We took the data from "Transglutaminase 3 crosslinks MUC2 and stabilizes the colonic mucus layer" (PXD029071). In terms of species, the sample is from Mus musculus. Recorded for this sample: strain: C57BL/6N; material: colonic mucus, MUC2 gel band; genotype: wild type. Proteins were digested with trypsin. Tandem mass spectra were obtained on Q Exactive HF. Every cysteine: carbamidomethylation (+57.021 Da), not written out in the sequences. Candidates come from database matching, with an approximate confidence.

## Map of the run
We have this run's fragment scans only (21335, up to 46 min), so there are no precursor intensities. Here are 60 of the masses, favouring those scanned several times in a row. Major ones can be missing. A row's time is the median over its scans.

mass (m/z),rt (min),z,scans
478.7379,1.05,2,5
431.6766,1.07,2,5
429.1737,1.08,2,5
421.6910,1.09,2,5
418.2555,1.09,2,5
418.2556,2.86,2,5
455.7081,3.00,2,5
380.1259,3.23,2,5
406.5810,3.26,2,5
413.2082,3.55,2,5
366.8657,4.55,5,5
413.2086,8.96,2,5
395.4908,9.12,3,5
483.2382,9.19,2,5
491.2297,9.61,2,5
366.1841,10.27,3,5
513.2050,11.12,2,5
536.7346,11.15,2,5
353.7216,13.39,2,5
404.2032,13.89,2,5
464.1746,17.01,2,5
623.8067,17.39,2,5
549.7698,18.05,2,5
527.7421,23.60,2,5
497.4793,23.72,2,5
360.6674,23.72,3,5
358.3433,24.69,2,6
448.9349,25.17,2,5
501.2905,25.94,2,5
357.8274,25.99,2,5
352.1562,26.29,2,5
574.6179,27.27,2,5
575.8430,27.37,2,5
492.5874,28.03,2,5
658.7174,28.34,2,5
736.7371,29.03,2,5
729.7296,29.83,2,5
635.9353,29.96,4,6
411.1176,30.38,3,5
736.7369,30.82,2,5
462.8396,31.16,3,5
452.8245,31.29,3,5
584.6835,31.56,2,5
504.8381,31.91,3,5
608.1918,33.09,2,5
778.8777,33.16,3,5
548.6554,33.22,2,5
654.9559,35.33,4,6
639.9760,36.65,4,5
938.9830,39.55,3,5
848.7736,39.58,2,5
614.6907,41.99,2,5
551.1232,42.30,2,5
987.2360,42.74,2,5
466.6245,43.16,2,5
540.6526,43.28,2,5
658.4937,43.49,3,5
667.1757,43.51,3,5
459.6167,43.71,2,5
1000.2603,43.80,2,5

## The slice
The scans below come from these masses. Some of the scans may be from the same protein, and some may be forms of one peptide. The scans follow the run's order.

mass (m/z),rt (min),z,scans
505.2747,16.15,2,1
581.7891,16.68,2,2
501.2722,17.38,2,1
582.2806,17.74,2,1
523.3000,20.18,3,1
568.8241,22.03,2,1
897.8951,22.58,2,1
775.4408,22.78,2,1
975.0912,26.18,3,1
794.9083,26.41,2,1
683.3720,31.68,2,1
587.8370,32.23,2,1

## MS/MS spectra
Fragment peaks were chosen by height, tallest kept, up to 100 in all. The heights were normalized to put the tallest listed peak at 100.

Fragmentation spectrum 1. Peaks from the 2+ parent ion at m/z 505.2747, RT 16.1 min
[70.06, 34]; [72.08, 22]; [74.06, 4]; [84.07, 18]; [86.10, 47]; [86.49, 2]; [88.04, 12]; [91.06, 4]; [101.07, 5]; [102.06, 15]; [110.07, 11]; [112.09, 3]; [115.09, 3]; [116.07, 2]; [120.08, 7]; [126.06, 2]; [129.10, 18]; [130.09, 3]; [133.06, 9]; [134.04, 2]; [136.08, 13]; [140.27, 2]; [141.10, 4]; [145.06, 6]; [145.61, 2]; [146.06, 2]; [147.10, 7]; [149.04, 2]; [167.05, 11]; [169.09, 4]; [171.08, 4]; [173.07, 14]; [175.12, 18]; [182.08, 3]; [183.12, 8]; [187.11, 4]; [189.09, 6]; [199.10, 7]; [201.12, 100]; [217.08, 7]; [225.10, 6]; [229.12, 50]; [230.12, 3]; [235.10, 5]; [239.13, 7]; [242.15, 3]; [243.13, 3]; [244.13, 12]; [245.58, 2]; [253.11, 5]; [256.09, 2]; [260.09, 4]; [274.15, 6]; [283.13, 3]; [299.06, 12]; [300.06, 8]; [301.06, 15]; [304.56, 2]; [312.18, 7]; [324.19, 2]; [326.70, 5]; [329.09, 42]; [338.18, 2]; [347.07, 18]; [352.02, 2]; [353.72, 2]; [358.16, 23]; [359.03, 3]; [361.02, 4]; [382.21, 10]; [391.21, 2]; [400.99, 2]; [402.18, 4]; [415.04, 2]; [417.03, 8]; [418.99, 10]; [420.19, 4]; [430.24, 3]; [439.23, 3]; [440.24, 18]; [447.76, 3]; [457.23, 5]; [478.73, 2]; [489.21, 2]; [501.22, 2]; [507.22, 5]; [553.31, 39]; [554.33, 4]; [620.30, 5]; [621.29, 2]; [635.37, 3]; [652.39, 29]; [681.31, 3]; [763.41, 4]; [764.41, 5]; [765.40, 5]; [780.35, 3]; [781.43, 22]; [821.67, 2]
Peptide candidates:
- DLEVIQHR	0.99
Annotated peaks: immonium V 72.08, immonium L/I 86.10, a1+ 88.04, immonium Q 101.07, immonium E 102.06, immonium H 110.07, immonium R-NH3 112.09, y1+ 175.12, a2+ 201.12, b2+ 229.12, internal IQ 242.15, internal LE 243.13, y2+ 312.18, y5++ 326.70, b3+ 358.16, y6-H2O++ 382.21, b4-H2O+ 439.23, y3+ 440.24, y7++ 447.76, b4+ 457.23, y4+ 553.31, y5-NH3+ 635.37, y5+ 652.39, y6-H2O+ 763.41, y6-NH3+ 764.41, y6+ 781.43

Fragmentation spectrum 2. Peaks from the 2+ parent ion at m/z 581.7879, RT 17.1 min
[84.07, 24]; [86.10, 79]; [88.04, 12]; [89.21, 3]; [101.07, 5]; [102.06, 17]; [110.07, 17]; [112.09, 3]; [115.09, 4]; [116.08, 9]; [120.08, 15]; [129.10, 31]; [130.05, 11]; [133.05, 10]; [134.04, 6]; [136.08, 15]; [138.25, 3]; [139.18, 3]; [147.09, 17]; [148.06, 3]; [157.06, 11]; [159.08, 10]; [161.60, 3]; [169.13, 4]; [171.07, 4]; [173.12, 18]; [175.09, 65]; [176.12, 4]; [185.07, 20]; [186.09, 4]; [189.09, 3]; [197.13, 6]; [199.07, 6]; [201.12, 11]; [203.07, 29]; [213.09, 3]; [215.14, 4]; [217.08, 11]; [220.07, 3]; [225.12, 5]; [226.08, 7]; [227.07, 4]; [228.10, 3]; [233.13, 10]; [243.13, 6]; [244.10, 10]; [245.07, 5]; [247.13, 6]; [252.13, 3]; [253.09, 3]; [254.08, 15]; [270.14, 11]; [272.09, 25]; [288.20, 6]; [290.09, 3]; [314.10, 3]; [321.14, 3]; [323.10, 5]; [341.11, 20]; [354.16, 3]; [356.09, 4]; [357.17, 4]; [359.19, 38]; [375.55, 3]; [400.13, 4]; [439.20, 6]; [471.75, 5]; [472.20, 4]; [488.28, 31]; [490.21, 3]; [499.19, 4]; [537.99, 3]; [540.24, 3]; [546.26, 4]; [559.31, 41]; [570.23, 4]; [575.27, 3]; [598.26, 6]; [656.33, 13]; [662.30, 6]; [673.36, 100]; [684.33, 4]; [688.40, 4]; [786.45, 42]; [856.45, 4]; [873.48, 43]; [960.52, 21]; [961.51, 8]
Peptide candidates:
- DSSSLNAEAIR	0.99
Annotated peaks: immonium L/I 86.10, a1+ 88.04, immonium E 102.06, immonium R-NH3 112.09, internal NA 186.09, internal SL 201.12, b2+ 203.07, b3-H2O+ 272.09, y2+ 288.20, b3+ 290.09, y9-H2O++ 471.75, b5-H2O+ 472.20, y4+ 488.28, b5+ 490.21, y5+ 559.31, y6-NH3+ 656.33, y6+ 673.36, y7+ 786.45, y8-NH3+ 856.45, y8+ 873.48, y9+ 960.52

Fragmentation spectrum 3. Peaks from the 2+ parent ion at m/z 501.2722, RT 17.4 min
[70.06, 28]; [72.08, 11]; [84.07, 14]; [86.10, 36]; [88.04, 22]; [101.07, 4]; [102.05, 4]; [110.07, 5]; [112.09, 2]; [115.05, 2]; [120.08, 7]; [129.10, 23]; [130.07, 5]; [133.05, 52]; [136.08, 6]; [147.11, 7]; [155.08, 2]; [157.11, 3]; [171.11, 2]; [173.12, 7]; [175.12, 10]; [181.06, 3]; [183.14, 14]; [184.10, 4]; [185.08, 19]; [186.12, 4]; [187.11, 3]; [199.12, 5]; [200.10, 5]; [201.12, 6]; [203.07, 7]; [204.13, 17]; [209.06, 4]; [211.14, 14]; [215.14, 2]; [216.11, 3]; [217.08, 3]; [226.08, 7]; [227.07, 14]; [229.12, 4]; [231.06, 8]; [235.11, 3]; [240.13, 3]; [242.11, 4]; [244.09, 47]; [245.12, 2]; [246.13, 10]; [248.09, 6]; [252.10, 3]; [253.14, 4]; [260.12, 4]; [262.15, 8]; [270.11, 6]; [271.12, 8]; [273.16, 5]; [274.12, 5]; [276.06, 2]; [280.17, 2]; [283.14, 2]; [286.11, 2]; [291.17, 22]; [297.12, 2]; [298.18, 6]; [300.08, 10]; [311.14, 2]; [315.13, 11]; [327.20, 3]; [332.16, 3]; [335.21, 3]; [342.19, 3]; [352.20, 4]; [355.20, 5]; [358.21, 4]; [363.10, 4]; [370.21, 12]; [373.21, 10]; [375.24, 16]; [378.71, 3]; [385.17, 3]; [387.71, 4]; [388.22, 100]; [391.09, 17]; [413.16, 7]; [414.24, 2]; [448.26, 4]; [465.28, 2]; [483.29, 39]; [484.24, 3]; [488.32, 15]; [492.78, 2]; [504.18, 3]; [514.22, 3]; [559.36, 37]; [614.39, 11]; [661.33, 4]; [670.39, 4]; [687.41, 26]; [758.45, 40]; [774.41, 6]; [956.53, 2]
Peptide candidates:
- DQAQAILSR	0.99
Annotated peaks: immonium L/I 86.10, a1+ 88.04, immonium Q 101.07, immonium R-NH3 112.09, y1+ 175.12, b2-H2O+ 226.08, b2-NH3+ 227.07, b2+ 244.09, y2-NH3+ 245.12, y2+ 262.15, b3-H2O+ 297.12, b3+ 315.13, y6-H2O++ 335.21, y3-NH3+ 358.21, y3+ 375.24, y4+ 488.32, b5+ 514.22, y5+ 559.36, y6-NH3+ 670.39, y6+ 687.41, y7+ 758.45

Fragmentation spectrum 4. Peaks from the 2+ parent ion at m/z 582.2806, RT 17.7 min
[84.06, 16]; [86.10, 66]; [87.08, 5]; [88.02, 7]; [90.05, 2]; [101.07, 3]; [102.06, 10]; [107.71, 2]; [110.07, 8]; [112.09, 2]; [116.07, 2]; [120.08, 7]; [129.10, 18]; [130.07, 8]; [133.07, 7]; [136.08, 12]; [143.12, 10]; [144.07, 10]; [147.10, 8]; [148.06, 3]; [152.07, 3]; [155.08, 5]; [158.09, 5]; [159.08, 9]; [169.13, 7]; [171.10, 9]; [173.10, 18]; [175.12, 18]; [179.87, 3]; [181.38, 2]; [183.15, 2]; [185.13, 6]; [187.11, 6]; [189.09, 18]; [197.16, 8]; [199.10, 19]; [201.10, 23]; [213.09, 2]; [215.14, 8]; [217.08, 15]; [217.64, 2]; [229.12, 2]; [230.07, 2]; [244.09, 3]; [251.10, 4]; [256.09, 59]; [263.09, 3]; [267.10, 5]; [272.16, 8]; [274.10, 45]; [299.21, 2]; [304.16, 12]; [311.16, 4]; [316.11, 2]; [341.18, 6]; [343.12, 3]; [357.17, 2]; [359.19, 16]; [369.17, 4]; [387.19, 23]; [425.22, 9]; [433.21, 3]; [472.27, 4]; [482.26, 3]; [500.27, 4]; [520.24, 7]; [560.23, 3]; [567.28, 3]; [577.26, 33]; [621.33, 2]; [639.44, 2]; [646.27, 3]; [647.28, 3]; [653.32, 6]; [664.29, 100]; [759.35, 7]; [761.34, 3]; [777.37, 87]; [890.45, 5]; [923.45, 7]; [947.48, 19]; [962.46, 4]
Peptide candidates:
- DTGLLSGSEER	0.99
Annotated peaks: immonium L/I 86.10, immonium E 102.06, immonium R-NH3 112.09, y1-NH3+ 158.09, internal TG 159.08, y1+ 175.12, a2+ 189.09, b2+ 217.08, b3-H2O+ 256.09, internal TGL 272.16, b3+ 274.10, y2+ 304.16, a4+ 359.19, b4-H2O+ 369.17, b4+ 387.19, y3+ 433.21, b5-H2O+ 482.26, b5+ 500.27, y4+ 520.24, y5-NH3+ 560.23, y5+ 577.26, y6-H2O+ 646.27, y6+ 664.29, y7+ 777.37, y8+ 890.45, y9+ 947.48

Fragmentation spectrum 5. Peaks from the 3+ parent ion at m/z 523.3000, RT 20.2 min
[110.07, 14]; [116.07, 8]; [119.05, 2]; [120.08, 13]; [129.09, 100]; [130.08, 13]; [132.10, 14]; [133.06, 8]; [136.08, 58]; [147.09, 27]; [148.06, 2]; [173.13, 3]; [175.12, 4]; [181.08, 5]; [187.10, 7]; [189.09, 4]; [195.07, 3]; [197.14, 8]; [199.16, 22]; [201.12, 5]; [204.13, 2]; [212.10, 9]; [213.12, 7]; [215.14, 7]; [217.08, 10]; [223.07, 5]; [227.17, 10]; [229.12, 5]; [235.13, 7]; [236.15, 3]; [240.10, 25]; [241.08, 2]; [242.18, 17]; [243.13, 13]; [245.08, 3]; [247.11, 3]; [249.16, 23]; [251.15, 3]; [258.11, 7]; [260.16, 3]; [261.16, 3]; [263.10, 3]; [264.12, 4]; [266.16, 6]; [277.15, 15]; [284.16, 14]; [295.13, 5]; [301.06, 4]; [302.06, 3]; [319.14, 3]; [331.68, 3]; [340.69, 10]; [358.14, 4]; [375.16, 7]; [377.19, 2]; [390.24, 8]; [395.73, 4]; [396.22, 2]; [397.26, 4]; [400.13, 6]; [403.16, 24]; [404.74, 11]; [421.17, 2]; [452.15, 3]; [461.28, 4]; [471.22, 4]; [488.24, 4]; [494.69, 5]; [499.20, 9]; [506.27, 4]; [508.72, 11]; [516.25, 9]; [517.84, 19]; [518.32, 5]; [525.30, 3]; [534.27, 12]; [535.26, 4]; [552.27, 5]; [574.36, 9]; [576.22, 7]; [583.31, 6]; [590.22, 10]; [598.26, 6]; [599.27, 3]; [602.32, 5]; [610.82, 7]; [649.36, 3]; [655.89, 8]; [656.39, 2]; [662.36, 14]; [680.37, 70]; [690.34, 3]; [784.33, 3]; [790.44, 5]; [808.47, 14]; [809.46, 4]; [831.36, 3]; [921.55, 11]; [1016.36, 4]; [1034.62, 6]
Peptide candidates:
- Q[+0.9840]QYIILKPGEIHK	0.95
- QQ[+0.9840]YIILKPGEIHK	0.05
Annotated peaks (top candidate): immonium H 110.07, y1-NH3+ 130.08, immonium Y 136.08, b2-H2O+ 240.10, b2-NH3+ 241.08, b2+ 258.11, y2-H2O+ 266.16, y6-H2O++ 331.68, y6++ 340.69, internal YII 390.24, y7-H2O++ 395.73, y7-NH3++ 396.22, y3+ 397.26, b3-H2O+ 403.16, y7++ 404.74, b3+ 421.17, y8++ 461.28, b4-H2O+ 516.25, b4+ 534.27, y10++ 574.36, y5+ 583.31, y11++ 655.89, y6-H2O+ 662.36, y6+ 680.37, y7+ 808.47, y8+ 921.55, y9+ 1034.62

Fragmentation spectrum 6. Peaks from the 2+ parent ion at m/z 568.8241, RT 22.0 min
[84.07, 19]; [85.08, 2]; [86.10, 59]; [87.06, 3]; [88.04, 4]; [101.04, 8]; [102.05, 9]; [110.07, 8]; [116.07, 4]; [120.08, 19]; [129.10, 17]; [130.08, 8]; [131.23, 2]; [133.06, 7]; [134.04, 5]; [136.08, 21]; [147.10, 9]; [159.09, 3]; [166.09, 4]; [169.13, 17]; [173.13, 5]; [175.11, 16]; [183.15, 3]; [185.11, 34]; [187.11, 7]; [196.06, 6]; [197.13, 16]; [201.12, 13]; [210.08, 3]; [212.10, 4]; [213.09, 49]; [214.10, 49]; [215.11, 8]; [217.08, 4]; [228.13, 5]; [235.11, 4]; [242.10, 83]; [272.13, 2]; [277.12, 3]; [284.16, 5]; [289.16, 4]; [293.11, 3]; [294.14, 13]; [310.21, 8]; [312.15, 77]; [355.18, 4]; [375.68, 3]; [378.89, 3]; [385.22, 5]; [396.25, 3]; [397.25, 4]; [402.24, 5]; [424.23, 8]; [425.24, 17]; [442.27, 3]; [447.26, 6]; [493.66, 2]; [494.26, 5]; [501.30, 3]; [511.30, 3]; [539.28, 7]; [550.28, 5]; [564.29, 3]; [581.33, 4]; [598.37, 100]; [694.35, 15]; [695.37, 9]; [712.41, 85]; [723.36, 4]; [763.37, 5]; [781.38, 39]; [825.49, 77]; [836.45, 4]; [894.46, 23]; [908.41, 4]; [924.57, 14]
Peptide candidates:
- DPVLNPVLNR	0.99
Annotated peaks: immonium L/I 86.10, immonium N 87.06, a1+ 88.04, internal PV-CO 169.13, internal PV 197.13, internal NP 212.10, internal LN 228.13, y2-NH3+ 272.13, a3+ 284.16, y2+ 289.16, b3-H2O+ 294.14, internal PVL 310.21, b3+ 312.15, y3-NH3+ 385.22, y3+ 402.24, b4+ 425.24, y9++ 511.30, b5+ 539.28, y5-NH3+ 581.33, y5+ 598.37, y6+ 712.41, y7+ 825.49, y8+ 924.57

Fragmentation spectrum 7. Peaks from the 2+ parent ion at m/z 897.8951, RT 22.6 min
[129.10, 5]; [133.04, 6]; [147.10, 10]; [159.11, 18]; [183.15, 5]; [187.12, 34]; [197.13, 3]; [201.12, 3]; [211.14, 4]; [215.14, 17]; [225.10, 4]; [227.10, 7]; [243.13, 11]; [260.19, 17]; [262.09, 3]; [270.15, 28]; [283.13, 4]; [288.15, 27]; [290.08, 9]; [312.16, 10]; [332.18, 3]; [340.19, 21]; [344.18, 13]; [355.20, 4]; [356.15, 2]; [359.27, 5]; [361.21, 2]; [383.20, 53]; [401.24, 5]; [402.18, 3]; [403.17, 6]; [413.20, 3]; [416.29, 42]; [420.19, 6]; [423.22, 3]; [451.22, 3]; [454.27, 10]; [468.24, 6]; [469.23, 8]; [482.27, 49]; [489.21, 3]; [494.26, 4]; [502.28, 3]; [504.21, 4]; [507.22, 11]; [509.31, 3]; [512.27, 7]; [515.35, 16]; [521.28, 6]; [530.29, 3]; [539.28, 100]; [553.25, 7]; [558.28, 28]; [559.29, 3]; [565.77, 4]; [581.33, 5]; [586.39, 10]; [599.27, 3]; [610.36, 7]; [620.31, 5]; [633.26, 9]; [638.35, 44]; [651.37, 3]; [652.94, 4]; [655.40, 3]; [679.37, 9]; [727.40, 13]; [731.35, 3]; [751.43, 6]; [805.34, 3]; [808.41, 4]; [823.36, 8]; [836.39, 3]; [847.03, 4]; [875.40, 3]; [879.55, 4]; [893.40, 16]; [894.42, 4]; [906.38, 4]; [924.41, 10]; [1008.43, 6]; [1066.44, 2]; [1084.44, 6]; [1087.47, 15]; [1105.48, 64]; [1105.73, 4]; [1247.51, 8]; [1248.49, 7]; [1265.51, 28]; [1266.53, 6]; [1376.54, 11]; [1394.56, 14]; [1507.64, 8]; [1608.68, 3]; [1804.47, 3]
Peptide candidates:
- SVTLECPDGSELSHTY	0.99
Annotated peaks: immonium C(cam) 133.04, a2+ 159.11, b3-H2O+ 270.15, y2+ 283.13, b3+ 288.15, internal TLE 344.18, b4+ 401.24, y3-H2O+ 402.18, internal LEC 403.17, y3+ 420.19, y4-H2O+ 489.21, a5+ 502.28, internal TLEC 504.21, y4+ 507.22, b5-H2O+ 512.27, b5+ 530.29, y10++ 553.25, y5+ 620.31, y11++ 633.26, y6-H2O+ 731.35, y7+ 836.39, y8-H2O+ 875.40, y8+ 893.40, y9+ 1008.43, y10-H2O+ 1087.47, y10+ 1105.48, y11-H2O+ 1247.51, y11+ 1265.51, y12-H2O+ 1376.54, y12+ 1394.56, y13+ 1507.64, y14+ 1608.68

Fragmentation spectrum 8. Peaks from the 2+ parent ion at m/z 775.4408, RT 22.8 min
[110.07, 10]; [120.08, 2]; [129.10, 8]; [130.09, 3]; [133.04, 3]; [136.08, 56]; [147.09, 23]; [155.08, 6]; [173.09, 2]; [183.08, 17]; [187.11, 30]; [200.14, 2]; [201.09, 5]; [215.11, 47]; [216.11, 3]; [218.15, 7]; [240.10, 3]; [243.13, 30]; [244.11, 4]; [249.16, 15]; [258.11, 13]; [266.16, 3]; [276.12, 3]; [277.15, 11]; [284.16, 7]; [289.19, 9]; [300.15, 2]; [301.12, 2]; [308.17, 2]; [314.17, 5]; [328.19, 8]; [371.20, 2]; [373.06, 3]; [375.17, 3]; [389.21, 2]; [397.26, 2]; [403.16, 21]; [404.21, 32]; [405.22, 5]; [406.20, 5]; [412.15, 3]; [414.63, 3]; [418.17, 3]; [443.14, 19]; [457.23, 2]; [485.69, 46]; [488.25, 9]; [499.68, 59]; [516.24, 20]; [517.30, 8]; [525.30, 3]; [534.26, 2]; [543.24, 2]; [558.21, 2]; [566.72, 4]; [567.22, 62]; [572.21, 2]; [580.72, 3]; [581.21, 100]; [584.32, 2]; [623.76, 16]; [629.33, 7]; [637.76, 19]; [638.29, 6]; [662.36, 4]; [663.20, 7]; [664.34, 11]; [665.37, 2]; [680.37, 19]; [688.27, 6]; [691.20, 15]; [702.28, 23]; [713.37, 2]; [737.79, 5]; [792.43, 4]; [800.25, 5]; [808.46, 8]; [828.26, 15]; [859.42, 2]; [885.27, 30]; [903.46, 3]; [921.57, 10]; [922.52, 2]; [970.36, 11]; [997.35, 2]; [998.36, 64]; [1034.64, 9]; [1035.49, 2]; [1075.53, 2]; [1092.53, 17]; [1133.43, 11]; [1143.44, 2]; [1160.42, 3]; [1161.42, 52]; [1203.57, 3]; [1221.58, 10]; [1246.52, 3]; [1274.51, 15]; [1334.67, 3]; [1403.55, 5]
Compared with scan 5, the neutral mass is about 18.01 Da lighter. Shared peaks include scan 5's y3+, y6+, y7+, y8+ and y9+. Moved by the same mass: that scan's b2+ to 240.10, b3+ to 403.16, b4+ to 516.24.
Peptide candidates:
- [-17.0265]-QQYIILKPGEIHK	0.90
Annotated peaks: immonium H 110.07, y1-H2O+ 129.10, y1-NH3+ 130.09, immonium Y 136.08, b2+ 240.10, y2-H2O+ 266.16, a3+ 375.17, y3+ 397.26, b3+ 403.16, a4+ 488.25, b4+ 516.24, b5+ 629.33, y6-H2O+ 662.36, y6+ 680.37, y7+ 808.46, y8+ 921.57, y9+ 1034.64

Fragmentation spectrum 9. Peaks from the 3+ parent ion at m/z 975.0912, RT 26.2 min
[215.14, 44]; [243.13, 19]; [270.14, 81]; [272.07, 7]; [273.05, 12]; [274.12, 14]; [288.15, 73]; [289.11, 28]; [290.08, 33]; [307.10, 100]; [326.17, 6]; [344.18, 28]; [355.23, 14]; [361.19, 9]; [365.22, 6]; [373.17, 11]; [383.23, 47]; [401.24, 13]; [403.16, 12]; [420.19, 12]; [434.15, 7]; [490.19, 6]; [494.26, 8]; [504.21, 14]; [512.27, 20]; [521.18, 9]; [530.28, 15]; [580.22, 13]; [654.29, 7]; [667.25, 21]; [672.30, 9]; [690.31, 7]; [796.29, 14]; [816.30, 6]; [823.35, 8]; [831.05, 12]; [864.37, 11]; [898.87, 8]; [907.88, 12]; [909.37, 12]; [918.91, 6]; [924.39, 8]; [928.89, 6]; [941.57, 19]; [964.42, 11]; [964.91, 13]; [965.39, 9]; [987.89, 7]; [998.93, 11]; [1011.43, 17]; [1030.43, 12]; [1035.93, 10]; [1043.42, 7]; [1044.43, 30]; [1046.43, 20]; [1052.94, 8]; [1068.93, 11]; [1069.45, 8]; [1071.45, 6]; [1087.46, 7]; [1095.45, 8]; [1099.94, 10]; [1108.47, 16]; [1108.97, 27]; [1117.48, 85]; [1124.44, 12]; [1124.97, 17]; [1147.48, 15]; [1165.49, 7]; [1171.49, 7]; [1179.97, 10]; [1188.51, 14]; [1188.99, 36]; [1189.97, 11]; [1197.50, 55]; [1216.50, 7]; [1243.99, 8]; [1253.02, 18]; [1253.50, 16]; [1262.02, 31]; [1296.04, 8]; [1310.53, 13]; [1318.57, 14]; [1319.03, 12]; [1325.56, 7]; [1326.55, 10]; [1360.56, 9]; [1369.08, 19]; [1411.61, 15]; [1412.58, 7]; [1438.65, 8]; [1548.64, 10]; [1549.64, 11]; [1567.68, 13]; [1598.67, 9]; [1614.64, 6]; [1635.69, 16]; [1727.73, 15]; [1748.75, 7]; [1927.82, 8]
Against scan 7, this peptide measures about 1128.48 Da heavier. Shared peaks include scan 7's b3+, b4+ and b5+. Moved by the same mass, divided by the ion's charge: scan 7's y2+ to 1411.61 (y11+ here), y3+ to 1548.64 (y12+ here), y4+ to 1635.69 (y13+ here), y5+ to 1748.75 (y14+ here), y10++ to 1117.48 (y19++ here).
Peptide candidates:
- SVTLECPDGSELSHTYTHIESCLCQ	0.99
Annotated peaks: internal TL 215.14, internal LE 243.13, b3-H2O+ 270.14, internal CL 274.12, b3+ 288.15, y2-NH3+ 290.08, y2+ 307.10, internal TLE-H2O 326.17, internal TLE 344.18, b4-H2O+ 383.23, b4+ 401.24, y3-NH3+ 403.16, y3+ 420.19, internal CLC 434.15, internal IESC 490.19, internal TLEC 504.21, b5-H2O+ 512.27, b5+ 530.28, y4+ 580.22, y5+ 667.25, b6-H2O+ 672.30, b6+ 690.31, y6+ 796.29, y7+ 909.37, b18-H2O++ 998.93, y17++ 1011.43, b10+ 1046.43, y18++ 1068.93, y19-H2O++ 1108.47, y19-NH3++ 1108.97, y19++ 1117.48, y9+ 1147.48, y20-NH3++ 1188.99, y20++ 1197.50, y21-H2O++ 1253.02, y21-NH3++ 1253.50, y21++ 1262.02, y10+ 1310.53, y22++ 1318.57, y23-NH3++ 1360.56, y23++ 1369.08, y11+ 1411.61, y12+ 1548.64, y12+ 13C 1549.64, y13+ 1635.69, y14+ 1748.75

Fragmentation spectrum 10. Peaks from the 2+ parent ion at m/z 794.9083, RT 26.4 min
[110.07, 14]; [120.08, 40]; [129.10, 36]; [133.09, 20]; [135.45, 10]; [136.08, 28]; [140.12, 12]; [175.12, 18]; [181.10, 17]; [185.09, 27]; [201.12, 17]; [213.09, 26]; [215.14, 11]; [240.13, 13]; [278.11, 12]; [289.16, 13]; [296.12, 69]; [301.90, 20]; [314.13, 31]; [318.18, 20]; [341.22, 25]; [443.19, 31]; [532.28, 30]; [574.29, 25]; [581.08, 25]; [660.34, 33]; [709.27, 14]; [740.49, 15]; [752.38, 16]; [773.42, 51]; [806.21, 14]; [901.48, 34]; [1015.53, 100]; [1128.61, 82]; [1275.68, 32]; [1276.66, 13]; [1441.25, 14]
Peptide candidates:
- DPTFLNQLQSGVNR	0.99
Annotated peaks: immonium F 120.08, y1+ 175.12, a2+ 185.09, b2+ 213.09, y2+ 289.16, b3-H2O+ 296.12, b3+ 314.13, b4-H2O+ 443.19, y5+ 532.28, b5+ 574.29, y6+ 660.34, y7+ 773.42, y8+ 901.48, y9+ 1015.53, y10+ 1128.61, y11+ 1275.68

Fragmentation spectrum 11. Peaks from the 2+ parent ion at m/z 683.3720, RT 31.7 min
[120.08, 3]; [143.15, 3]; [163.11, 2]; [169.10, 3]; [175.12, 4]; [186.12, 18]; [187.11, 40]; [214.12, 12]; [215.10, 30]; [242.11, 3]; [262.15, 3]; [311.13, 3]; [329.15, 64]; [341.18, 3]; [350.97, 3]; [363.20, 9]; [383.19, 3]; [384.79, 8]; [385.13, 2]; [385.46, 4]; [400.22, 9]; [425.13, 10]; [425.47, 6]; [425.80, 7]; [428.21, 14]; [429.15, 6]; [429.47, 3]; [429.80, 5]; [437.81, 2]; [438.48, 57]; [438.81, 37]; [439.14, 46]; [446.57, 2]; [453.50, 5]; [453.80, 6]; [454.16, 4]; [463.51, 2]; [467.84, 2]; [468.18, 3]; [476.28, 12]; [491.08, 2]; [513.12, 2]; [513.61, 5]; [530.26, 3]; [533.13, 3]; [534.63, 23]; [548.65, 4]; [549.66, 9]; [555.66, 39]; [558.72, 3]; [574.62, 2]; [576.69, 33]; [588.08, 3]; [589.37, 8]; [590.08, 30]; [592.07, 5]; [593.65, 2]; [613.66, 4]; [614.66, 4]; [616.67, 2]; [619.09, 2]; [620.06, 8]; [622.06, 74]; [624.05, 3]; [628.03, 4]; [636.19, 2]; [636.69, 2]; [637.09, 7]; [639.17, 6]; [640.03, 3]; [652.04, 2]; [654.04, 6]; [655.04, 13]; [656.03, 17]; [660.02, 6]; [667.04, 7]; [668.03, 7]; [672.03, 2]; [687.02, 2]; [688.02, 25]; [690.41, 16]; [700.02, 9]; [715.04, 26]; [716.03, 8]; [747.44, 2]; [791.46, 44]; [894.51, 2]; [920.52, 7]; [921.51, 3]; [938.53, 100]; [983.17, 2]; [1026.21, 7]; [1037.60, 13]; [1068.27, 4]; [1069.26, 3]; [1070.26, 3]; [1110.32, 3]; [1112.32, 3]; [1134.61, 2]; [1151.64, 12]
Peptide candidates:
- DVNVFTTILTSR	0.99
Annotated peaks: immonium F 120.08, y1+ 175.12, a2+ 187.11, b2+ 215.10, y2+ 262.15, b3-H2O+ 311.13, b3+ 329.15, y3+ 363.20, a4+ 400.22, b4+ 428.21, y4+ 476.28, y5+ 589.37, y6+ 690.41, y7+ 791.46, y8-H2O+ 920.52, y8+ 938.53, y9+ 1037.60, y10-NH3+ 1134.61, y10+ 1151.64

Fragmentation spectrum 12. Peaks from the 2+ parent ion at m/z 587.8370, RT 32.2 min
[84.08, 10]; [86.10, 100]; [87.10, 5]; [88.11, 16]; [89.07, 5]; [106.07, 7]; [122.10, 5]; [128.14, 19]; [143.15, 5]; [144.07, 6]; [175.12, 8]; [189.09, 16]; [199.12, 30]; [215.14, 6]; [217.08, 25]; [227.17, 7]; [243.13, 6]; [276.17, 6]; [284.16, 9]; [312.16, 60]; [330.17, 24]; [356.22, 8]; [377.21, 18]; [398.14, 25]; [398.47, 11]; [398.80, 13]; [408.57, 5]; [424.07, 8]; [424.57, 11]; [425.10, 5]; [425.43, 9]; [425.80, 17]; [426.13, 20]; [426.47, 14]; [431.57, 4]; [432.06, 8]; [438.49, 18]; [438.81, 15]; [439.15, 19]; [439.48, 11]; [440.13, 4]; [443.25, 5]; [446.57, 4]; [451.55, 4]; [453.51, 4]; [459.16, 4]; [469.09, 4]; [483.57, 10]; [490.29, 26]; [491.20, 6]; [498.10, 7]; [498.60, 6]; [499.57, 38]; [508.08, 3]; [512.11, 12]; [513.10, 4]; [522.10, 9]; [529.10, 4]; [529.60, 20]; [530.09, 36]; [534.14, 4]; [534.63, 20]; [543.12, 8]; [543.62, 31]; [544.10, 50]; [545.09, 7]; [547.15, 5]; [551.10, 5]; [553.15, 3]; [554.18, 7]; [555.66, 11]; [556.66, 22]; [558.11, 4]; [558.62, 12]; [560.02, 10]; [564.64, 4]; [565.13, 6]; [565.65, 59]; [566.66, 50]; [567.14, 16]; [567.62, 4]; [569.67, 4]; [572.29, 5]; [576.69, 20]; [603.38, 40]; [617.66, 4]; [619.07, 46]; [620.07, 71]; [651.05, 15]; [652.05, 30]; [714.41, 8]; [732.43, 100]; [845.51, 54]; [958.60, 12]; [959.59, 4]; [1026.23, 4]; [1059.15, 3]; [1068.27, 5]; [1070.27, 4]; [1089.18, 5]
Peptide candidates:
- DTLIEILTTR	0.99
Annotated peaks: immonium L/I 86.10, y1+ 175.12, a2+ 189.09, b2+ 217.08, y2+ 276.17, b3-H2O+ 312.16, b3+ 330.17, internal LIE 356.22, y3+ 377.21, b4+ 443.25, b5+ 572.29, y5+ 603.38, y6-H2O+ 714.41, y6+ 732.43, y7+ 845.51, y8+ 958.60

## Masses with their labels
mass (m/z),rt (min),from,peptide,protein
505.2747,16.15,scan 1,DLEVIQHR,Sptbn1
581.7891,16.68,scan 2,DSSSLNAEAIR,Sptbn1
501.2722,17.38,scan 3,DQAQAILSR,Sptbn1
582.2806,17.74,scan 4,DTGLLSGSEER,Dync1h1
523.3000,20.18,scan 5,Q[+0.9840]QYIILKPGEIHK (site uncertain),Muc2
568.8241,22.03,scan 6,DPVLNPVLNR,Dync1h1
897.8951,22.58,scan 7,SVTLECPDGSELSHTY,Muc2
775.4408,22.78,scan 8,[-17.0265]-QQYIILKPGEIHK,Muc2
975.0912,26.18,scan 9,SVTLECPDGSELSHTYTHIESCLCQ,Muc2
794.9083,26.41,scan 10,DPTFLNQLQSGVNR,Dync1h1
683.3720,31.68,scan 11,DVNVFTTILTSR,Anxa1
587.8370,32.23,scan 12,DTLIEILTTR,Anxa1

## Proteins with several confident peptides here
- Scans 1, 2 and 3: 3 peptides of Spectrin beta chain, non-erythrocytic 1 (Sptbn1, Q62261). These scans cover residues 883-890, 1028-1036 and 1554-1564 of its 2363 residues.
- Scans 4, 6 and 10: 3 peptides of Cytoplasmic dynein 1 heavy chain 1 (Dync1h1, Q9JHU4). These scans cover residues 236-249, 1306-1316 and 3640-3649 of its 4644 residues.
- Scans 5, 7, 8 and 9: 3 peptides of Mucin-2 (Muc2, Q80Z19). These scans cover residues 4398-4410 and 4527-4551 of its 4576 residues.
- Scans 11 and 12: 2 peptides of Annexin A1 (Anxa1, P10107). These scans cover residues 135-144 and 217-228 of its 346 residues.